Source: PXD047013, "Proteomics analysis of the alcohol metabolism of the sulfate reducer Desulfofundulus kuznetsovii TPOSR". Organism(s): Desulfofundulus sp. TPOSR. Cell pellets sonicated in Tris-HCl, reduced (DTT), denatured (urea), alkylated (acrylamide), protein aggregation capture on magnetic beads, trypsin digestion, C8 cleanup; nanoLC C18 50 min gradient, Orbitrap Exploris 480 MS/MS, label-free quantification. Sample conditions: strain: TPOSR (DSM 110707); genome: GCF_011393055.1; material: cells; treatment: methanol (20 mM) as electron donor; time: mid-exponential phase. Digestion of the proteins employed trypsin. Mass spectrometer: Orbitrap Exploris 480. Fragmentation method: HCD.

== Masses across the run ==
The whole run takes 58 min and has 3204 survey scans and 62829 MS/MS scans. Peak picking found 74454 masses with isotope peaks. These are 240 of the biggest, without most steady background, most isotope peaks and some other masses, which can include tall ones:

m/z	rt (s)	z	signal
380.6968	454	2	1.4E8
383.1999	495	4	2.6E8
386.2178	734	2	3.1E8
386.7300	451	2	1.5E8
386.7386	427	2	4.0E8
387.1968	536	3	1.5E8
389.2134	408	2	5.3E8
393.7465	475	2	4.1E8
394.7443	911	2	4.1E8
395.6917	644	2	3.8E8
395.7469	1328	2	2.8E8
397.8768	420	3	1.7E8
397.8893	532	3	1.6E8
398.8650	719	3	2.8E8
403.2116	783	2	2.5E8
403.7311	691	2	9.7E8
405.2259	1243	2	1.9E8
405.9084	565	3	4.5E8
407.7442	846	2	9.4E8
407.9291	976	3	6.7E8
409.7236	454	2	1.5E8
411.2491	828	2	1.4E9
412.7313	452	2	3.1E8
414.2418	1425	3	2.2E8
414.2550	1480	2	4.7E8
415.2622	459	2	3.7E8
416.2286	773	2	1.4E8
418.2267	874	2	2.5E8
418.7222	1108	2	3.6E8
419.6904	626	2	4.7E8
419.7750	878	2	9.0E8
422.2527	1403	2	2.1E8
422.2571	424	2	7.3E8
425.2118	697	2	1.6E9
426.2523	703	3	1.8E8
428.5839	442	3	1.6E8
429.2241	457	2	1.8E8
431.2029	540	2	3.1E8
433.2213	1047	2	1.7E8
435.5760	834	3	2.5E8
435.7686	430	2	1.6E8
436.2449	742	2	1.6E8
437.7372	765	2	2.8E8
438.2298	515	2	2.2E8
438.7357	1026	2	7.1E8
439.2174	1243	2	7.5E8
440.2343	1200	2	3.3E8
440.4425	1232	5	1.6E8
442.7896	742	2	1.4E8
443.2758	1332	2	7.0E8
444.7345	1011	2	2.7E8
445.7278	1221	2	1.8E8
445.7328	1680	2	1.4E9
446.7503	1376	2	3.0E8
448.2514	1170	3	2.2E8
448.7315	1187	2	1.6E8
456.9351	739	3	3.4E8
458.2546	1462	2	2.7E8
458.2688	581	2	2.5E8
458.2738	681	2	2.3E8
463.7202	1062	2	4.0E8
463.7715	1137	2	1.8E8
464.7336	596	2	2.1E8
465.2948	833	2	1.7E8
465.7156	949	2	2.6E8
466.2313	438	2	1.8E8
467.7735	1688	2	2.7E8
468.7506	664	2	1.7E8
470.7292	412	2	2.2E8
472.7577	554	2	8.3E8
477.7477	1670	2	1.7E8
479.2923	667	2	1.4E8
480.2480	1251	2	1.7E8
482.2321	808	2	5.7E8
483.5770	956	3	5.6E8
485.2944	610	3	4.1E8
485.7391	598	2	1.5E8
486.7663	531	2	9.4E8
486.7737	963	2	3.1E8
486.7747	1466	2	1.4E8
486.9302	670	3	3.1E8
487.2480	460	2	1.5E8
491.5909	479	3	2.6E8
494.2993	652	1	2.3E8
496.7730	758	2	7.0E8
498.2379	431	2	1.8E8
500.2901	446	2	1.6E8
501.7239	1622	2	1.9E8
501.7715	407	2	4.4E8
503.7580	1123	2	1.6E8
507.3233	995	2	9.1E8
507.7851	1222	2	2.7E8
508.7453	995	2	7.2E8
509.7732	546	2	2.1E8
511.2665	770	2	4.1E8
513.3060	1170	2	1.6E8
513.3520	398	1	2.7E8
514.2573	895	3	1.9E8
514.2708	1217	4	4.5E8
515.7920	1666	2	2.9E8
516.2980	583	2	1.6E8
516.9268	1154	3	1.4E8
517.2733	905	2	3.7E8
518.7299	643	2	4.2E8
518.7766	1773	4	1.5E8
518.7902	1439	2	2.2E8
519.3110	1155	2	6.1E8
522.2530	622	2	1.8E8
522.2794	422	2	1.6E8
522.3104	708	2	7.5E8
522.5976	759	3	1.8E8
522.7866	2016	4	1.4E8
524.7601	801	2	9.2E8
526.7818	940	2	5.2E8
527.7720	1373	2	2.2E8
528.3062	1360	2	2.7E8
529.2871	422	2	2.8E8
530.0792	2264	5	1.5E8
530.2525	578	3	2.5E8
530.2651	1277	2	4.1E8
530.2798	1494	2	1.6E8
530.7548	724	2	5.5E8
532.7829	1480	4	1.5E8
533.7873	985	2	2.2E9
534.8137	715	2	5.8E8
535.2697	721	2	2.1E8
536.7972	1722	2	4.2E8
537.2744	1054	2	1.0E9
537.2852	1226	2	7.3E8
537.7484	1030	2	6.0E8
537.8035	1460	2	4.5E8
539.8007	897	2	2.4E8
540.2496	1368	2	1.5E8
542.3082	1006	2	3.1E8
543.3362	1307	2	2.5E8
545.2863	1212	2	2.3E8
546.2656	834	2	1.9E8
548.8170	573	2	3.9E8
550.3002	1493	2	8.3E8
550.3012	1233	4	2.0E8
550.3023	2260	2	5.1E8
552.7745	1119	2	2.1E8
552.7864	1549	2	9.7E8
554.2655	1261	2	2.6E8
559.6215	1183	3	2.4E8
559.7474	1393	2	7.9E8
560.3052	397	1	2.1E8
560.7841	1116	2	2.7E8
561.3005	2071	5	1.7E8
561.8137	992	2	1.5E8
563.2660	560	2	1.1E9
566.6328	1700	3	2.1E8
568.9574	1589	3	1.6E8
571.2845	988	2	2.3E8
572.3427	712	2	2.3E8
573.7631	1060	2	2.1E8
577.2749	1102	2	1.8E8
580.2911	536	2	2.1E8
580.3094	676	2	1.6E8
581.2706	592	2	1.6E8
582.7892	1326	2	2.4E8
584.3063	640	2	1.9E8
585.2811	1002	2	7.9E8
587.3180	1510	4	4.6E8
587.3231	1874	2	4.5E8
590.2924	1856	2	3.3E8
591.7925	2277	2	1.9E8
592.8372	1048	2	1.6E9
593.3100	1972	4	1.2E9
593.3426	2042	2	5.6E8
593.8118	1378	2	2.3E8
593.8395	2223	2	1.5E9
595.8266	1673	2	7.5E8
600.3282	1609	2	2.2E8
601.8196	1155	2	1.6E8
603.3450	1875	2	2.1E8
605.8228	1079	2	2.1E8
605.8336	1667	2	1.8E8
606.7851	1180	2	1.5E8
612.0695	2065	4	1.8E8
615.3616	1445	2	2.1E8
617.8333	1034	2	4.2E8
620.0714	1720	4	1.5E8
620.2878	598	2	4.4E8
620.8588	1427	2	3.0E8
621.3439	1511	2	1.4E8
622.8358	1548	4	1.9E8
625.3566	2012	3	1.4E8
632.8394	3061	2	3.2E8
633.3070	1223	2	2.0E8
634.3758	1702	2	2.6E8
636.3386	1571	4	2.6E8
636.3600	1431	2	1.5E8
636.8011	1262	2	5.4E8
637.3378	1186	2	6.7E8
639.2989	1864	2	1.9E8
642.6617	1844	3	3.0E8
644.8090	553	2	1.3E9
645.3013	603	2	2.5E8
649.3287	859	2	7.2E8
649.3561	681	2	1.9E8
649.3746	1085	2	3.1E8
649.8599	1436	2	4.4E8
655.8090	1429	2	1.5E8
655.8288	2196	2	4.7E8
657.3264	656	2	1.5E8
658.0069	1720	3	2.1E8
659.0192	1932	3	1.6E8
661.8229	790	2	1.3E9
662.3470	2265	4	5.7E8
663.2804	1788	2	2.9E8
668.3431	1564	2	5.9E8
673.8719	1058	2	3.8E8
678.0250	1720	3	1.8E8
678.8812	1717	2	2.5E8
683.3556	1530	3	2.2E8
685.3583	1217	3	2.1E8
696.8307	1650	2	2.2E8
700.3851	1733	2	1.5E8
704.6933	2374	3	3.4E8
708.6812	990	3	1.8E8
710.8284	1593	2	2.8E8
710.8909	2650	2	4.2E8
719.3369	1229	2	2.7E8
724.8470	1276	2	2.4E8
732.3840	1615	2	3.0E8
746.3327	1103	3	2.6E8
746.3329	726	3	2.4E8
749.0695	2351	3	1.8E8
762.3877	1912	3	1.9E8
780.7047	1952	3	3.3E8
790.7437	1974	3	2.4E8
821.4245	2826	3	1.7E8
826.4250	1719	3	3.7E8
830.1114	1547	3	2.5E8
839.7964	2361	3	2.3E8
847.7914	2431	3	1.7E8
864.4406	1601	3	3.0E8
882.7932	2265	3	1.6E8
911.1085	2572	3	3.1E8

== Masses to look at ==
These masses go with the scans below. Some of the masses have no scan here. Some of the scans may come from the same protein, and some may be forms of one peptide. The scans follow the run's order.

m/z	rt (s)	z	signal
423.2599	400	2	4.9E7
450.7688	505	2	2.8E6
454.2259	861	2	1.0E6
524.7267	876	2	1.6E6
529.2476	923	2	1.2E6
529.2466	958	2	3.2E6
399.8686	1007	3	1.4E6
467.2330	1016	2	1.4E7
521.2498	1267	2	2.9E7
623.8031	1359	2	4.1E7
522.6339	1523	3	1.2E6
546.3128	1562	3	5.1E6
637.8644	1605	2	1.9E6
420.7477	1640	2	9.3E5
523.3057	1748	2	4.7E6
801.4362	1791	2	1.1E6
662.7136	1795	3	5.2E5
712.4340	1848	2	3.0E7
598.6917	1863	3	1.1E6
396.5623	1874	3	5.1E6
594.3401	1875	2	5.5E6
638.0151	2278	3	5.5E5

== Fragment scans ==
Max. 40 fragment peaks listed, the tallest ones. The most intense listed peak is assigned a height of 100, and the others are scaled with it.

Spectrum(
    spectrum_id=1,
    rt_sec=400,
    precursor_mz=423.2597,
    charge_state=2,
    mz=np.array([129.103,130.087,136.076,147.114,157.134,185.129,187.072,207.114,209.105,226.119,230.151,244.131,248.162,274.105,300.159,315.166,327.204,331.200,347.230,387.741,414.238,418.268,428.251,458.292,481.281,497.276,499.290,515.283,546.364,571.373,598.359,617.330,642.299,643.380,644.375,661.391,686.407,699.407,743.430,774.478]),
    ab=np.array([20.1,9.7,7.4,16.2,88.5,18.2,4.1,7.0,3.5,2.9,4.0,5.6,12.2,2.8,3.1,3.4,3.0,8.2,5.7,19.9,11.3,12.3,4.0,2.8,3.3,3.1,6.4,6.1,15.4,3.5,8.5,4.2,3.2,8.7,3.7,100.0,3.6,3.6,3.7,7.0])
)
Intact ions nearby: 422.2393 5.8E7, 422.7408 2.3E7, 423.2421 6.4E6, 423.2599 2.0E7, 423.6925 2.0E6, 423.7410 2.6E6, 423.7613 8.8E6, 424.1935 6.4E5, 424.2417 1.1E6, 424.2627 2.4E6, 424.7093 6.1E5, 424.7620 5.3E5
Peptide matches:
1. AIDKAVTK | 0.99
From: Small ribosomal subunit protein bS20 (rpsT, A0A6N7IP13, Desulfofundulus thermobenzoicus)
What each peak is:
y1-H2O: 129.103
y1-NH3: 130.087
y1: 147.114
a2: 157.134
b2: 185.129
y2-H2O: 230.151
internal DK: 244.131
y2: 248.162
b3: 300.159
internal DKA: 315.166
y6^2+: 331.200
y3: 347.230
y7^2+: 387.741
internal DKAV: 414.238
y4: 418.268
b4: 428.251
b5-H2O: 481.281
b5: 499.290
y5: 546.364
b6: 598.359
y6-H2O: 643.380
y6: 661.391
b7: 699.407
y7: 774.478

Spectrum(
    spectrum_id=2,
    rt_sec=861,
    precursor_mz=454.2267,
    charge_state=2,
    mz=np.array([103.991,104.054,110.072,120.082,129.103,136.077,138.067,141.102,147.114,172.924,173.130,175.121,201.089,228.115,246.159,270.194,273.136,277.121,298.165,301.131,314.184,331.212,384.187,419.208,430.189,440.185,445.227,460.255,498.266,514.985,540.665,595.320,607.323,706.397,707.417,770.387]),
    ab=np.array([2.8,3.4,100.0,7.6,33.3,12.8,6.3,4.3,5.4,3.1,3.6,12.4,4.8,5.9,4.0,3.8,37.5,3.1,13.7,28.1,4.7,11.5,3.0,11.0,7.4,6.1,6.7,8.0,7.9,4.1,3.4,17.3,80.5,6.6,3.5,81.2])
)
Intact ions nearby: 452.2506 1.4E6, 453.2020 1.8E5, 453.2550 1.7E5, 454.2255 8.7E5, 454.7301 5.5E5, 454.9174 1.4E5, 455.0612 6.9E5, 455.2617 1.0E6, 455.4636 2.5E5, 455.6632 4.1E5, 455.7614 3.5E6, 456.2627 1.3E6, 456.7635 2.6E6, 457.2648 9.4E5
Peptide matches:
1. HYFEVGR | 0.99
From: 3-isopropylmalate dehydratase large subunit (leuC, A0A1M6E590, Desulfofundulus thermosubterraneus)
What each peak is:
Imm-H: 110.072
Imm-F: 120.082
Imm-Y: 136.077
y1: 175.121
a2: 273.136
internal FE: 277.121
b2: 301.131
y3-NH3: 314.184
y3: 331.212
b3-H2O: 430.189
internal YFE: 440.185
precursor-H2O^2+: 445.227
y4: 460.255
y5: 607.323
y6: 770.387

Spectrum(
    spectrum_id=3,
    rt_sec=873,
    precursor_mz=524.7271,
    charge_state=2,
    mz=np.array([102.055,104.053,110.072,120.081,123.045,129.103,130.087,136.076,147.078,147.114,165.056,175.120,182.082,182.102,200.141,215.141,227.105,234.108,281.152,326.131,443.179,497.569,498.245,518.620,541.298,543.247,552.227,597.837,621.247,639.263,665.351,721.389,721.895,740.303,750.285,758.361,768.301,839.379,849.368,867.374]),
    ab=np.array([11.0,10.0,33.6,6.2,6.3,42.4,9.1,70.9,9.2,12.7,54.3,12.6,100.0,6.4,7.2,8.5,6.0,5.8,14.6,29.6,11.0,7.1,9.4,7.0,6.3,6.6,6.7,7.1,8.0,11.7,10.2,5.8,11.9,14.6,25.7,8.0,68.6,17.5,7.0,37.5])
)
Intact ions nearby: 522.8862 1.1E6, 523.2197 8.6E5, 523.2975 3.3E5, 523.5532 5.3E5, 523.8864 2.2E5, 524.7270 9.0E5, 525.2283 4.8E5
Peptide matches:
1. MGHPESEVY | 0.99
From: 3-isopropylmalate dehydratase large subunit (leuC, A0A1M6E590, Desulfofundulus thermosubterraneus)
What each peak is:
Imm-E: 102.055
Imm-M: 104.053
Imm-H: 110.072
Imm-Y: 136.076
y1: 182.082
internal PE: 227.105
y2: 281.152
b3: 326.131
internal PESE: 443.179
b5: 552.227
b6-H2O: 621.247
b6: 639.263
b7-H2O: 750.285
b7: 768.301
a8: 839.379
b8-H2O: 849.368
b8: 867.374

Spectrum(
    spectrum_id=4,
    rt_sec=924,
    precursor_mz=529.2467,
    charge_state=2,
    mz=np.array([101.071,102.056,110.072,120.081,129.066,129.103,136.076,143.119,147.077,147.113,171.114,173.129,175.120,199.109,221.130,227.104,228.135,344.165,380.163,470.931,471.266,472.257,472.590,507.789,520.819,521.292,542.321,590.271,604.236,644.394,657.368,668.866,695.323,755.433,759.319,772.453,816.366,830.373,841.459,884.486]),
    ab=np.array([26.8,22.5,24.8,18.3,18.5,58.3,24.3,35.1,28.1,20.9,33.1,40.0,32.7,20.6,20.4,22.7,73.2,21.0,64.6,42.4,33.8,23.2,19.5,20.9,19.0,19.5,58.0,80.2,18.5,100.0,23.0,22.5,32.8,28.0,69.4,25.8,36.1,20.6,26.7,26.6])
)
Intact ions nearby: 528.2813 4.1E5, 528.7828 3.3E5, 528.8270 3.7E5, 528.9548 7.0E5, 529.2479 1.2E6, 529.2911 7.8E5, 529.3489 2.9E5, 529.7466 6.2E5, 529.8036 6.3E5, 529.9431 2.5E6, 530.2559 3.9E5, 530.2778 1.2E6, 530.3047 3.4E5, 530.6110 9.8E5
Peptide matches:
1. AGVAPEM(+15.99)MVH | 0.15
2. AGVAPEMM(+15.99)VH | 0.15
The site of the modification is ambiguous.
From: Dihydroxy-acid dehydratase (ilvD, A0A6N7INU7, Desulfofundulus thermobenzoicus), if the peptide is right
What each peak is, assuming the first:
a2: 101.071
Imm-E: 102.056
Imm-H: 110.072
b2: 129.066
b3: 228.135
y6^2+: 380.163
y6: 759.319

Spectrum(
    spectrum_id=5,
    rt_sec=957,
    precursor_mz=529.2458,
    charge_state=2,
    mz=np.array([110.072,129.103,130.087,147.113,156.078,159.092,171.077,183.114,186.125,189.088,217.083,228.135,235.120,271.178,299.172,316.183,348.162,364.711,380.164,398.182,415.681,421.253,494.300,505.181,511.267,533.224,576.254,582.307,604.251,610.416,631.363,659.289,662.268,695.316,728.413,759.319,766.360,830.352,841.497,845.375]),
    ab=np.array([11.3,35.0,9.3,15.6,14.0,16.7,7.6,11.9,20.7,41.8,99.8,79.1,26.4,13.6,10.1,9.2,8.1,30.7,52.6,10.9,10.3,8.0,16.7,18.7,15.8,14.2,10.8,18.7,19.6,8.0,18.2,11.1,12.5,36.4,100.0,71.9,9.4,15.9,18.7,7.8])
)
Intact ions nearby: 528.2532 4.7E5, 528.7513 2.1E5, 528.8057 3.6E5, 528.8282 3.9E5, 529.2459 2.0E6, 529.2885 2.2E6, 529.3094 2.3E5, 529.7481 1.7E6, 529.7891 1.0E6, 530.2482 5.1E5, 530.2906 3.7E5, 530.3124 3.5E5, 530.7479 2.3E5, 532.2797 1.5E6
Peptide matches:
1. AGVAPEMM(+15.99)VH | 0.60
2. AGVAPEM(+15.99)MVH | 0.40
The site of the modification is ambiguous.
From: Dihydroxy-acid dehydratase (ilvD, A0A6N7INU7, Desulfofundulus thermobenzoicus)
What each peak is, assuming the first:
Imm-H: 110.072
y1: 156.078
b3: 228.135
a4: 271.178
b4: 299.172
y6-CH4SO^2+: 348.162
y6^2+: 380.164
y7^2+: 415.681
internal PEMM(+15.99): 505.181
y4: 533.224
internal PEMM(+15.99)V: 604.251
y5: 662.268
y6-CH4SO: 695.316
y6: 759.319
y7-CH4SO: 766.360
y7: 830.352

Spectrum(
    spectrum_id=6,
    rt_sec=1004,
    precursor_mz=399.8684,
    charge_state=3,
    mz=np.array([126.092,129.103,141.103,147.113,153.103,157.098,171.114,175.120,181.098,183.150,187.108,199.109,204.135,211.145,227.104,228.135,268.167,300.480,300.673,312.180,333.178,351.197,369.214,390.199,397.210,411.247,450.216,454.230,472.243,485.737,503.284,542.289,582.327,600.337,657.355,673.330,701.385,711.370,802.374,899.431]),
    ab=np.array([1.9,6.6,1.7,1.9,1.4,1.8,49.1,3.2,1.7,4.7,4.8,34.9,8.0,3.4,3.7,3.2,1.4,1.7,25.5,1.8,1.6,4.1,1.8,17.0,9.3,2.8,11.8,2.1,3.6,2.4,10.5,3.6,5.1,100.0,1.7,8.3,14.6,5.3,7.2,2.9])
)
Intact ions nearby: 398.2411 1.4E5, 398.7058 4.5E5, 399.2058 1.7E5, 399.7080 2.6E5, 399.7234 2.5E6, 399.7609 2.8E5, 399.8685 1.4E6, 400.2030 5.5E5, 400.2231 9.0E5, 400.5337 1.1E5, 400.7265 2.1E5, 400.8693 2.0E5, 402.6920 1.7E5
Peptide matches:
1. AGVAPEMMVHR | 0.90
From: Dihydroxy-acid dehydratase (ilvD, A0A6N7INU7, Desulfofundulus thermobenzoicus)
What each peak is:
y1: 175.120
b3: 228.135
y2: 312.180
y3: 411.247
y7^2+: 450.216
y8^2+: 485.737
y4: 542.289
y5: 673.330
y6: 802.374
y7: 899.431

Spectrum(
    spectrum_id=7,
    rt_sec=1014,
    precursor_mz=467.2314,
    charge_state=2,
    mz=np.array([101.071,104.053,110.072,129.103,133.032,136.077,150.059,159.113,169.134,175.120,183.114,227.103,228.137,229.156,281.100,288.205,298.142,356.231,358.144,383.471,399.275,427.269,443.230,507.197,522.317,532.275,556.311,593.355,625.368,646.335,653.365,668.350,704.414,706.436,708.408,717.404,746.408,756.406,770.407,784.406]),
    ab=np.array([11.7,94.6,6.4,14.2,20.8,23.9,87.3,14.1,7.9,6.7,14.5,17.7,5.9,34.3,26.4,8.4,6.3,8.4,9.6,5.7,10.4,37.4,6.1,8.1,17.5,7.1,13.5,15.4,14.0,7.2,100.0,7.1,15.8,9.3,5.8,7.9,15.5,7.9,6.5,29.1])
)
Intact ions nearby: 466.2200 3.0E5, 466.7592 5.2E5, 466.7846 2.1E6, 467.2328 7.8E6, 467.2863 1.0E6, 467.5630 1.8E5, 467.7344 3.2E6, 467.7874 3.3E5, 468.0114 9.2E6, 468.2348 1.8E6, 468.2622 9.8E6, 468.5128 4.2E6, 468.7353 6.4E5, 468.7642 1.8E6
Peptide matches:
1. KAGVAPEMM | 0.95
From: Dihydroxy-acid dehydratase (ilvD, A0A6N7INU7, Desulfofundulus thermobenzoicus)
What each peak is:
Imm-M: 104.053
y1: 150.059
b2-NH3: 183.114
internal PE: 227.103
internal AGV: 228.137
y2: 281.100
internal APE: 298.142
b4: 356.231
internal PEM: 358.144
a5: 399.275
b5: 427.269
y4: 507.197
a7: 625.368
b7: 653.365
a8: 756.406
b8: 784.406

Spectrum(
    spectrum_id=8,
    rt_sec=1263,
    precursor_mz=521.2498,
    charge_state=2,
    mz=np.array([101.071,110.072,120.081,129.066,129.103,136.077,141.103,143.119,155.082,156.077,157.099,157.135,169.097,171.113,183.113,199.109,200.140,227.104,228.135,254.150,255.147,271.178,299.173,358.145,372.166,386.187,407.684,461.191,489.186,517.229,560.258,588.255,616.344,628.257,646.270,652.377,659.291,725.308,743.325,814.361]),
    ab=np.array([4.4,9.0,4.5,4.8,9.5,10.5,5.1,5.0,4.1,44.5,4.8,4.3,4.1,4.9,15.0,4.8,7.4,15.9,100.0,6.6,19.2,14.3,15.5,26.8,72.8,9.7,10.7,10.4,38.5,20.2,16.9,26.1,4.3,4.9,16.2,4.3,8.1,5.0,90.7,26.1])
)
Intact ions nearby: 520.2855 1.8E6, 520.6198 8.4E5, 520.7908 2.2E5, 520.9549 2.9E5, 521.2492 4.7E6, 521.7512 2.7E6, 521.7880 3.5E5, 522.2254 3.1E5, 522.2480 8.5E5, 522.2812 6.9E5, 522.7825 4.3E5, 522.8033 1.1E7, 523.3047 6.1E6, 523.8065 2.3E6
Relative to scan 6, the neutral mass is about 156.10 Da lighter. The peaks in common include that scan's b3. Moved by the same mass: scan 6's y2 to 156.077 (y1 here), y3 to 255.147 (y2 here), y4 to 386.187 (y3 here), y5 to 517.229 (y4 here), y6 to 646.270 (y5 here).
Peptide matches:
1. AGVAPEMMVH | 0.99
From: Dihydroxy-acid dehydratase (ilvD, A0A6N7INU7, Desulfofundulus thermobenzoicus)
What each peak is:
a2: 101.071
Imm-H: 110.072
b2: 129.066
internal GV-CO: 129.103
internal AP-CO: 141.103
internal VA-CO: 143.119
y1: 156.077
internal GV: 157.099
internal AP: 169.097
internal VA: 171.113
internal PE-CO: 199.109
a3: 200.140
internal PE: 227.104
b3: 228.135
y2: 255.147
a4: 271.178
b4: 299.173
internal PEM: 358.145
y6^2+: 372.166
y3: 386.187
y7^2+: 407.684
internal PEMM: 489.186
y4: 517.229
internal PEMMV: 588.255
y5-H2O: 628.257
y5: 646.270
y6-H2O: 725.308
y6: 743.325
y7: 814.361

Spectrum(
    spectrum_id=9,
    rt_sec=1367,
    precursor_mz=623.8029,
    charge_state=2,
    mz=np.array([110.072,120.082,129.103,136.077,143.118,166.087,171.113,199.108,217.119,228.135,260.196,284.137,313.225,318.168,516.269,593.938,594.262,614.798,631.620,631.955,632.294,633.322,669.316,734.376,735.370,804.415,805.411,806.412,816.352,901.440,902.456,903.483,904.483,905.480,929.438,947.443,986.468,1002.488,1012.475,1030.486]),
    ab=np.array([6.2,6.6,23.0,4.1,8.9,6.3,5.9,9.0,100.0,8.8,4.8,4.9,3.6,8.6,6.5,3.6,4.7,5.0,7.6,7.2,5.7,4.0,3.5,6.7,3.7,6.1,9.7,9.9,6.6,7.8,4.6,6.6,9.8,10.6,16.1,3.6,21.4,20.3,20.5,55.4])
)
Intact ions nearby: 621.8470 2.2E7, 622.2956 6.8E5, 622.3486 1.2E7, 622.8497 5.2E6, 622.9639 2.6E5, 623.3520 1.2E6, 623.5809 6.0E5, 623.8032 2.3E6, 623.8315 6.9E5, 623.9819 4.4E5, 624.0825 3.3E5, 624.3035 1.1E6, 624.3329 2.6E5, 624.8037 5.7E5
Peptide matches:
1. GGPGMREMLTPT | 0.80
From: Dihydroxy-acid dehydratase (ilvD, A0A6N7INU7, Desulfofundulus thermobenzoicus), if the peptide is right
What each peak is:
y2-H2O: 199.108
y2: 217.119
y3: 318.168
precursor-H2O^2+: 614.798
b8: 816.352
a9: 901.440
b9: 929.438
a10: 1002.488
b10-H2O: 1012.475
b10: 1030.486

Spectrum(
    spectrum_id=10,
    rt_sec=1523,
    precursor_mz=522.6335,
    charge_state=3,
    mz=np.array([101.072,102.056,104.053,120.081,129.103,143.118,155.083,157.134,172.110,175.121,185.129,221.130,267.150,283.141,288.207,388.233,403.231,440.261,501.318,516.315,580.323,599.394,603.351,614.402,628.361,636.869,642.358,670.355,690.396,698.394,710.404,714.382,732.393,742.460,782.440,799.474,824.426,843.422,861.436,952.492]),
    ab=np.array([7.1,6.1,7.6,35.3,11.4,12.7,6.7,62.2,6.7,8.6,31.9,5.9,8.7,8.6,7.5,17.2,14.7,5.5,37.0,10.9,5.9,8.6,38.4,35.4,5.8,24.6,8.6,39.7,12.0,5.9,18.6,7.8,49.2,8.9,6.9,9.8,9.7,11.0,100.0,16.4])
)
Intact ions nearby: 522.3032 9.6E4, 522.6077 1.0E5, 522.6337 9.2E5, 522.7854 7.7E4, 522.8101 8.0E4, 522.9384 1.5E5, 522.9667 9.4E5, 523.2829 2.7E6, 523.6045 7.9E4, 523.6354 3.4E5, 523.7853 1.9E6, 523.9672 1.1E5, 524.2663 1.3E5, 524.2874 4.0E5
Peptide matches:
1. GLDRVEPGQLINVR | 0.99
From: 3-isopropylmalate dehydratase large subunit (leuC, A0A1M6E590, Desulfofundulus thermosubterraneus)
What each peak is:
Imm-Q: 101.072
Imm-E: 102.056
a2: 143.118
y1: 175.121
internal PGQ: 283.141
y3: 388.233
y8-NH3^2+: 440.261
y4: 501.318
y5: 614.402
a6: 642.358
b6: 670.355
y12^2+: 698.394
y6: 742.460
y7: 799.474
b8: 824.426
b9: 952.492

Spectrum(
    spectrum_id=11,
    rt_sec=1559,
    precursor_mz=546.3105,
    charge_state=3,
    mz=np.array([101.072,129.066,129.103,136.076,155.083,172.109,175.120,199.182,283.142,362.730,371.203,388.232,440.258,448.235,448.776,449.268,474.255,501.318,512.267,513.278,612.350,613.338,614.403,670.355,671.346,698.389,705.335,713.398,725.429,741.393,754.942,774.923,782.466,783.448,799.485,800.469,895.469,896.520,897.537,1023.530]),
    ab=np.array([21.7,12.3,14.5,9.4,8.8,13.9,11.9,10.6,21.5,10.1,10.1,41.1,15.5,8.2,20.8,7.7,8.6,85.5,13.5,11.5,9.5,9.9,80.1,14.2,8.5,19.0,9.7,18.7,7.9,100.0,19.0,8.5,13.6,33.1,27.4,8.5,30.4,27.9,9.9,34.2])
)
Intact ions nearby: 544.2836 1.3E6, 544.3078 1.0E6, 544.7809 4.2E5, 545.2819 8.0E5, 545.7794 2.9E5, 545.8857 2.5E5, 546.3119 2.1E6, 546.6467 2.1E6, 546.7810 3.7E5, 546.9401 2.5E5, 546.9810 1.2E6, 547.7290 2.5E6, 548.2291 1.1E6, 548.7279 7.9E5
Against scan 10, the neutral mass is about 71.03 Da heavier. Shared peaks include that scan's y1, y3, y4, y5, y7 and y12^2+. Moved by the same mass: that scan's b6 to 741.393 (b7 here), b8 to 895.469 (b9 here), b9 to 1023.530 (b10 here).
Peptide matches:
1. AGLDRVEPGQLINVR | 0.99
From: 3-isopropylmalate dehydratase large subunit (leuC, A0A1M6E590, Desulfofundulus thermosubterraneus)
What each peak is:
a2: 101.072
b2: 129.066
internal PG: 155.083
y1: 175.120
internal PGQ: 283.142
b7^2+: 371.203
y3: 388.232
y8-NH3^2+: 440.258
b9^2+: 448.235
y8^2+: 448.776
y4: 501.318
b10^2+: 512.267
b5: 513.278
b6: 612.350
y5: 614.403
y12^2+: 698.389
a7: 713.398
y6-NH3: 725.429
b7: 741.393
y13^2+: 754.942
y14-NH3^2+: 774.923
y7-NH3: 782.466
y14^2+: 783.448
y7: 799.485
b9: 895.469
b10: 1023.530

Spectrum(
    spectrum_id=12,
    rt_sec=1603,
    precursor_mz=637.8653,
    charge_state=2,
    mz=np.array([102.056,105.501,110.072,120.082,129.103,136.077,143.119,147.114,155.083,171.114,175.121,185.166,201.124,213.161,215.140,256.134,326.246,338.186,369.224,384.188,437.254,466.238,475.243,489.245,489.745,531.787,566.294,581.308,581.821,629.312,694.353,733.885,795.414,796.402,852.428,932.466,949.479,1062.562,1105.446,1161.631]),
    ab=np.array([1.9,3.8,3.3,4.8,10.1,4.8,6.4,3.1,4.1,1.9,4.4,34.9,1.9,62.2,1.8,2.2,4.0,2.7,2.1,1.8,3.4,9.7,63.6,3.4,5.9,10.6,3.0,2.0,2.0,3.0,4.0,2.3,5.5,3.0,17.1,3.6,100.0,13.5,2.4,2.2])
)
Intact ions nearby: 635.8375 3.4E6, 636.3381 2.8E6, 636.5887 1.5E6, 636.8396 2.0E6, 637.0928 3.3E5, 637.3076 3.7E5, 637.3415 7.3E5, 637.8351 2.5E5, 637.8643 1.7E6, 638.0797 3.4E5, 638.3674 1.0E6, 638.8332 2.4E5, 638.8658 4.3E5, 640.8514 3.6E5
Peptide matches:
1. IVIPGTQEVYR | 0.99
From: 3-isopropylmalate dehydratase large subunit (leuC, A0A1M6E590, Desulfofundulus thermosubterraneus)
What each peak is:
Imm-E: 102.056
Imm-Y: 136.077
internal PG: 155.083
y1: 175.121
a2: 185.166
b2: 213.161
b3: 326.246
y2: 338.186
internal PGTQ: 384.188
y3: 437.254
y8-H2O^2+: 466.238
y8^2+: 475.243
y9^2+: 531.787
y4: 566.294
y5: 694.353
y6: 795.414
y7: 852.428
y8-NH3: 932.466
y8: 949.479
y9: 1062.562
y10: 1161.631

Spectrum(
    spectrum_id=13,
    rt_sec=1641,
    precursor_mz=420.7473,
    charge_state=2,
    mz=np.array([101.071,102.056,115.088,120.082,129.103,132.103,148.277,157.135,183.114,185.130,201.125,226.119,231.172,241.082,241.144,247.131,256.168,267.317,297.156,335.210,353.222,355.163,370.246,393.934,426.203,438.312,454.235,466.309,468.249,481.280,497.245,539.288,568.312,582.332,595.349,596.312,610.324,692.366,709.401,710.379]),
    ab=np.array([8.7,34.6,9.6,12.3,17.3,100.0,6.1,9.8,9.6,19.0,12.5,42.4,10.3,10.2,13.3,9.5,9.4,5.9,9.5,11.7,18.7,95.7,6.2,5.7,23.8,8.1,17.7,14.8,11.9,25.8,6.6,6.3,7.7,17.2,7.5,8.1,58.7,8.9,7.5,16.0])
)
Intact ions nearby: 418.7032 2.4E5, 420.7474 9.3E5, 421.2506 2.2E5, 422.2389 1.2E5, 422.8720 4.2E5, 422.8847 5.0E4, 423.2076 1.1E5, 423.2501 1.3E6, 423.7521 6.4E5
Peptide matches:
1. IAAPQEVL | 0.99
From: 3-isopropylmalate dehydratase large subunit (leuC, A0A1M6E590, Desulfofundulus thermosubterraneus)
What each peak is:
Imm-Q: 101.071
Imm-E: 102.056
y1: 132.103
a2: 157.135
b2: 185.130
internal PQ: 226.119
y2: 231.172
b3: 256.168
internal APQ: 297.156
b4-H2O: 335.210
b4: 353.222
internal PQE: 355.163
internal APQE: 426.203
internal PQEV: 454.235
b5: 481.280
a6: 582.332
b6: 610.324
b7-NH3: 692.366
b7: 709.401
y7-NH3: 710.379

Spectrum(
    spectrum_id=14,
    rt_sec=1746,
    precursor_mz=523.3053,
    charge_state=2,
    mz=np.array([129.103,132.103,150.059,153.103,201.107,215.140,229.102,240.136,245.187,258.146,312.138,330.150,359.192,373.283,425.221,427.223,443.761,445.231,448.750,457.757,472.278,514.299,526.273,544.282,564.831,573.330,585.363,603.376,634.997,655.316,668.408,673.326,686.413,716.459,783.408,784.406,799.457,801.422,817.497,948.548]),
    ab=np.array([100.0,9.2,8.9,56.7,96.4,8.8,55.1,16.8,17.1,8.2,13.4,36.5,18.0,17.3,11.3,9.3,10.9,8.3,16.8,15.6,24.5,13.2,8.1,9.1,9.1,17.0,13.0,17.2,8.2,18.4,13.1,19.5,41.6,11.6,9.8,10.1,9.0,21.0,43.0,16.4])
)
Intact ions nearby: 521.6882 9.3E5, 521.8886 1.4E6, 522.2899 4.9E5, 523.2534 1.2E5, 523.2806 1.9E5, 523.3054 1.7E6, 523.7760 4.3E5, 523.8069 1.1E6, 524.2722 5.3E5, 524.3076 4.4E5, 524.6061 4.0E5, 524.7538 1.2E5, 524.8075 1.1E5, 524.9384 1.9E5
Peptide matches:
1. PMTITEKIL | 0.99
From: 3-isopropylmalate dehydratase large subunit (leuC, A0A1M6E590, Desulfofundulus thermosubterraneus)
What each peak is:
y1: 132.103
a2: 201.107
internal TI: 215.140
b2: 229.102
internal EK-H2O: 240.136
y2: 245.187
internal EK: 258.146
b3-H2O: 312.138
b3: 330.150
internal TEK: 359.192
y3: 373.283
b4-H2O: 425.221
internal TITE: 445.231
b8-H2O^2+: 448.750
b8^2+: 457.757
internal ITEK: 472.278
precursor-H2O^2+: 514.299
b5-H2O: 526.273
b5: 544.282
y5-H2O: 585.363
y5: 603.376
b6-H2O: 655.316
b6: 673.326
y6: 716.459
b7-H2O: 783.408
b7: 801.422
y8: 948.548

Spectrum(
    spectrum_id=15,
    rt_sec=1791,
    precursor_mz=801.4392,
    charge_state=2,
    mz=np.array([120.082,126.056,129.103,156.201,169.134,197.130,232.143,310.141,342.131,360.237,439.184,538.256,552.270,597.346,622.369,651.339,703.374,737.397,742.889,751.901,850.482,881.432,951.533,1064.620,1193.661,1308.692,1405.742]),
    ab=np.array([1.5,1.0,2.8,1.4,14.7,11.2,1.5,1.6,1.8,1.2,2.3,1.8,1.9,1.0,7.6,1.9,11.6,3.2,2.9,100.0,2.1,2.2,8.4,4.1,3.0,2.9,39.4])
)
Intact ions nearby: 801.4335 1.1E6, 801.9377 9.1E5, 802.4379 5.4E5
Peptide matches:
1. VPPDEITLDYVKGR | 0.90
From: 3-isopropylmalate dehydratase large subunit (leuC, A0A1M6E590, Desulfofundulus thermosubterraneus)
What each peak is:
a2: 169.134
b2: 197.130
y2: 232.143
internal PPD: 310.141
internal PDE: 342.131
y3: 360.237
internal PPDE: 439.184
b5: 538.256
internal PPDEI: 552.270
y5: 622.369
b6: 651.339
y12^2+: 703.374
y6: 737.397
y13-H2O^2+: 742.889
y13^2+: 751.901
y7: 850.482
y8: 951.533
y9: 1064.620
y10: 1193.661
y11: 1308.692
y12: 1405.742

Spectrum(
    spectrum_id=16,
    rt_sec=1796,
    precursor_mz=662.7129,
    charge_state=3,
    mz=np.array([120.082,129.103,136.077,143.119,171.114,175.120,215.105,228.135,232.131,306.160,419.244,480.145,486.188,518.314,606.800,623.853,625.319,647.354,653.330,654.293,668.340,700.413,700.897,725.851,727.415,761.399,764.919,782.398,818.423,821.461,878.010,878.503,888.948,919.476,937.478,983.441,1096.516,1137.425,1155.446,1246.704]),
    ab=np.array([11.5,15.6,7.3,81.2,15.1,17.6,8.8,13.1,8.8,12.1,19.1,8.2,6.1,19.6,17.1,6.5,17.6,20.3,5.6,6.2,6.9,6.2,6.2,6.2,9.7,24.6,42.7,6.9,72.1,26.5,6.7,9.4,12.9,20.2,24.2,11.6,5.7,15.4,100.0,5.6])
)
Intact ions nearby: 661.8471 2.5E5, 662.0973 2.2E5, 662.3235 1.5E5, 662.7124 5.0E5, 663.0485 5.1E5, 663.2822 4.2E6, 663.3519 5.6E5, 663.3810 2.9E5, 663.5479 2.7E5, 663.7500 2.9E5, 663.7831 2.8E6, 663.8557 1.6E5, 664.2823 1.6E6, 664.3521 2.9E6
Peptide matches:
1. ILAAHAGLDRVEPGQLINV | 0.90
From: 3-isopropylmalate dehydratase large subunit (leuC, A0A1M6E590, Desulfofundulus thermosubterraneus)
What each peak is:
y2-NH3: 215.105
y2: 232.131
b12^2+: 623.853
b14^2+: 700.897
b15^2+: 764.919
b16^2+: 821.461
b17^2+: 878.010
b12: 1246.704

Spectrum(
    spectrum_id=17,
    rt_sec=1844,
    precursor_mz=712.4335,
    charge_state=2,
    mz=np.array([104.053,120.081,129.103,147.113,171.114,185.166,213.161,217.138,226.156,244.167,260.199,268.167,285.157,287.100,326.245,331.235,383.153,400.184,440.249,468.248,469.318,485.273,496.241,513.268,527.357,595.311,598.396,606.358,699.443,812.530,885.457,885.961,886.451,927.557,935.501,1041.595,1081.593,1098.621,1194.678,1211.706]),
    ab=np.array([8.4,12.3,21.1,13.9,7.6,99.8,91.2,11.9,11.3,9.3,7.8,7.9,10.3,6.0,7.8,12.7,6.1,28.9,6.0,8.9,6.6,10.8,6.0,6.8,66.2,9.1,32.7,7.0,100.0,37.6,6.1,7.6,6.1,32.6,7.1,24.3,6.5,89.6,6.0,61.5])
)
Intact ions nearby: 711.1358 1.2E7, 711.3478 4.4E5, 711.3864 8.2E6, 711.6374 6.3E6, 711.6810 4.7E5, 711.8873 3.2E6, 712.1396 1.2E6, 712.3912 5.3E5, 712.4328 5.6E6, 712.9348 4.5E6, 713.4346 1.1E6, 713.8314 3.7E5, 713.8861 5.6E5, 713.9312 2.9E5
Peptide matches:
1. LVLGNDITAPVAIK | 0.99
From: 3-isopropylmalate dehydratase large subunit (leuC, A0A1M6E590, Desulfofundulus thermosubterraneus)
What each peak is:
y1-H2O: 129.103
y1: 147.113
internal LG: 171.114
a2: 185.166
b2: 213.161
y2: 260.199
internal APV: 268.167
internal LGN: 285.157
internal GND: 287.100
b3: 326.245
y3: 331.235
internal LGND: 400.184
y5: 527.357
b6-NH3: 595.311
y6: 598.396
y12^2+: 606.358
y7: 699.443
y8: 812.530
y9: 927.557
y10: 1041.595
y11-NH3: 1081.593
y11: 1098.621
y12-NH3: 1194.678
y12: 1211.706

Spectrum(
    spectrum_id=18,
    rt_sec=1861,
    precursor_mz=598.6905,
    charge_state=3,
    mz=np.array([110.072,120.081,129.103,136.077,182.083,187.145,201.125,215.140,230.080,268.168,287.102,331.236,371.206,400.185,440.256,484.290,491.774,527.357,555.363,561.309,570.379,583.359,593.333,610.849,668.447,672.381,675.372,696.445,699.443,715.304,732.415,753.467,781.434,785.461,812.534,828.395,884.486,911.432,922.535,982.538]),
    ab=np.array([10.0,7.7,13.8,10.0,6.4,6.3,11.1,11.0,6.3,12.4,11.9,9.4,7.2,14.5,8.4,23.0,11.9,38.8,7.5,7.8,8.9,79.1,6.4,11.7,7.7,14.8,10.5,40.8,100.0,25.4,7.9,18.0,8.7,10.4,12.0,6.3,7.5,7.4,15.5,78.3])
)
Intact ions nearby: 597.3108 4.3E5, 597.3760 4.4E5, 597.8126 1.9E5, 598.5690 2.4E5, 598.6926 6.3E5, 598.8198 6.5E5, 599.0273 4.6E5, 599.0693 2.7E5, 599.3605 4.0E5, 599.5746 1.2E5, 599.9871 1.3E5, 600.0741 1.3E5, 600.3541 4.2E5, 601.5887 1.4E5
Against scan 17, the neutral mass is about 370.20 Da heavier. Recurring here: that scan's y3, y5, y7 and y8. Shifted by that mass: that scan's b2 to 583.359 (b5 here), b3 to 696.445 (b6 here).
Peptide matches:
1. RVDLVLGNDITAPVAIK | 0.99
From: 3-isopropylmalate dehydratase large subunit (leuC, A0A1M6E590, Desulfofundulus thermosubterraneus)
What each peak is:
b2-NH3^2+: 120.081
y1-H2O: 129.103
internal IT-CO: 187.145
internal IT: 215.140
internal ND: 230.080
internal APV: 268.168
internal GND: 287.102
y3: 331.236
b3: 371.206
internal LGND: 400.185
b4: 484.290
b9^2+: 491.774
y5: 527.357
a5: 555.363
b5: 583.359
a6: 668.447
b6: 696.445
y7: 699.443
b14^2+: 732.415
b7: 753.467
y8: 812.534
b9: 982.538

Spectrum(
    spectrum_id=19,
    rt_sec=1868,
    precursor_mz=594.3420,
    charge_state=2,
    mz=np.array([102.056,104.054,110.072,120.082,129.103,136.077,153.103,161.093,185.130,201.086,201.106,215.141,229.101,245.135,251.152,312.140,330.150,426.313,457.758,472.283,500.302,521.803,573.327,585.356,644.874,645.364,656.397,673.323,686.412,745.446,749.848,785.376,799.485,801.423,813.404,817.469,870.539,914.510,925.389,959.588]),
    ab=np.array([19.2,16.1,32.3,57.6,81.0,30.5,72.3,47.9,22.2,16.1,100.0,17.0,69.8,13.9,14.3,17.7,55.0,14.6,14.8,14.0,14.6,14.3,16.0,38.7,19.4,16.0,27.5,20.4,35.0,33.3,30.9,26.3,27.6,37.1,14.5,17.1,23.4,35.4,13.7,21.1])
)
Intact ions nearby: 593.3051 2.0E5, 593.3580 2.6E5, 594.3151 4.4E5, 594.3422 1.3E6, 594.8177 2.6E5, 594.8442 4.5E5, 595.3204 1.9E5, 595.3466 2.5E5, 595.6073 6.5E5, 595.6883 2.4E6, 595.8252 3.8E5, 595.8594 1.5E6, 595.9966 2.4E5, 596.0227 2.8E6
Compared with scan 14, this peptide measures about 142.07 Da heavier. Shared peaks include scan 14's b2, b3, b6, b7 and b8^2+. Moved by the same mass: scan 14's y5 to 745.446 (y7 here).
Peptide matches:
1. PMTITEKILAA | 0.99
From: 3-isopropylmalate dehydratase large subunit (leuC, A0A1M6E590, Desulfofundulus thermosubterraneus)
What each peak is:
Imm-E: 102.056
Imm-M: 104.054
y2: 161.093
a2: 201.106
b2: 229.101
b3-H2O: 312.140
b3: 330.150
internal KILA: 426.313
b8^2+: 457.758
internal ITEK: 472.283
b6: 673.323
y7: 745.446
b7: 801.423
b8: 914.510
y9: 959.588

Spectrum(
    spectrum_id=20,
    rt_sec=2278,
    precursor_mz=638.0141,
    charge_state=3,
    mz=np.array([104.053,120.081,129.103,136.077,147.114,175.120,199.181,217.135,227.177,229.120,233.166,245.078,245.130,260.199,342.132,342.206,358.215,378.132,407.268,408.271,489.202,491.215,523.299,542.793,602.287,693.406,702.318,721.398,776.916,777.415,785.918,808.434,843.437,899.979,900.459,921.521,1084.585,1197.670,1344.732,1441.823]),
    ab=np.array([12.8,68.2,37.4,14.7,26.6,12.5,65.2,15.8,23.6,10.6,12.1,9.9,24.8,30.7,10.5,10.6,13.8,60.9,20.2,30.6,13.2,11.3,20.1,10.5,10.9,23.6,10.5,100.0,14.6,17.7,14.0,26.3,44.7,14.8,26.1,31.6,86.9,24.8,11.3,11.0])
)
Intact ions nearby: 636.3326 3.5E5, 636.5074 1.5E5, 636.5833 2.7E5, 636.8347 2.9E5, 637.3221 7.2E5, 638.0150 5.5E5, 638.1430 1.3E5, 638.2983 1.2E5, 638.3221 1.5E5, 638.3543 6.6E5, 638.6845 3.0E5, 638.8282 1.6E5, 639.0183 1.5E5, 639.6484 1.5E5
Peptide matches: none found

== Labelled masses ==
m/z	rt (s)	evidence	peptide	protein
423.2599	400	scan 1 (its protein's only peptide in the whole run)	AIDKAVTK	rpsT (rests on one peptide)
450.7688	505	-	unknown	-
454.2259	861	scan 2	HYFEVGR	leuC
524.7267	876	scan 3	MGHPESEVY	leuC
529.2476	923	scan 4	AGVAPEM(+15.99)MVH (only a guess)	ilvD, if the peptide is right
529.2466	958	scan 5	AGVAPEMM(+15.99)VH (site uncertain)	ilvD
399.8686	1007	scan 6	AGVAPEMMVHR	ilvD
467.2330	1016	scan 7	KAGVAPEMM	ilvD
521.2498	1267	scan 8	AGVAPEMMVH	ilvD
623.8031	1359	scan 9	GGPGMREMLTPT (uncertain)	ilvD, if the peptide is right
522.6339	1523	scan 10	GLDRVEPGQLINVR	leuC
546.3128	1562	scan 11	AGLDRVEPGQLINVR	leuC
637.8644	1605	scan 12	IVIPGTQEVYR	leuC
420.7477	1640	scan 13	IAAPQEVL	leuC
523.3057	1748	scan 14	PMTITEKIL	leuC
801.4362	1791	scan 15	VPPDEITLDYVKGR	leuC
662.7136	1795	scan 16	ILAAHAGLDRVEPGQLINV	leuC
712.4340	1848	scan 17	LVLGNDITAPVAIK	leuC
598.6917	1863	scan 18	RVDLVLGNDITAPVAIK	leuC
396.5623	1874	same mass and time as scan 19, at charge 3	PMTITEKILAA	leuC
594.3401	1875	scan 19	PMTITEKILAA	leuC
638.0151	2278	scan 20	unknown	-

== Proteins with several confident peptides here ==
- Scans 2, 3, 10, 11, 12, 13, 14, 15, 16, 17, 18 and 19: 12 peptides of 3-isopropylmalate dehydratase large subunit (leuC, A0A1M6E590, Desulfofundulus thermosubterraneus). These scans cover residues 2-44, 93-99, 228-241, 327-337, 389-397 and 413-420 of its 420 residues.
- Scans 5, 6, 7 and 8: 3 peptides of Dihydroxy-acid dehydratase (ilvD, A0A6N7INU7, Desulfofundulus thermobenzoicus). These scans cover residues 389-400 of its 552 residues. Scans 4 and 9 may belong here too.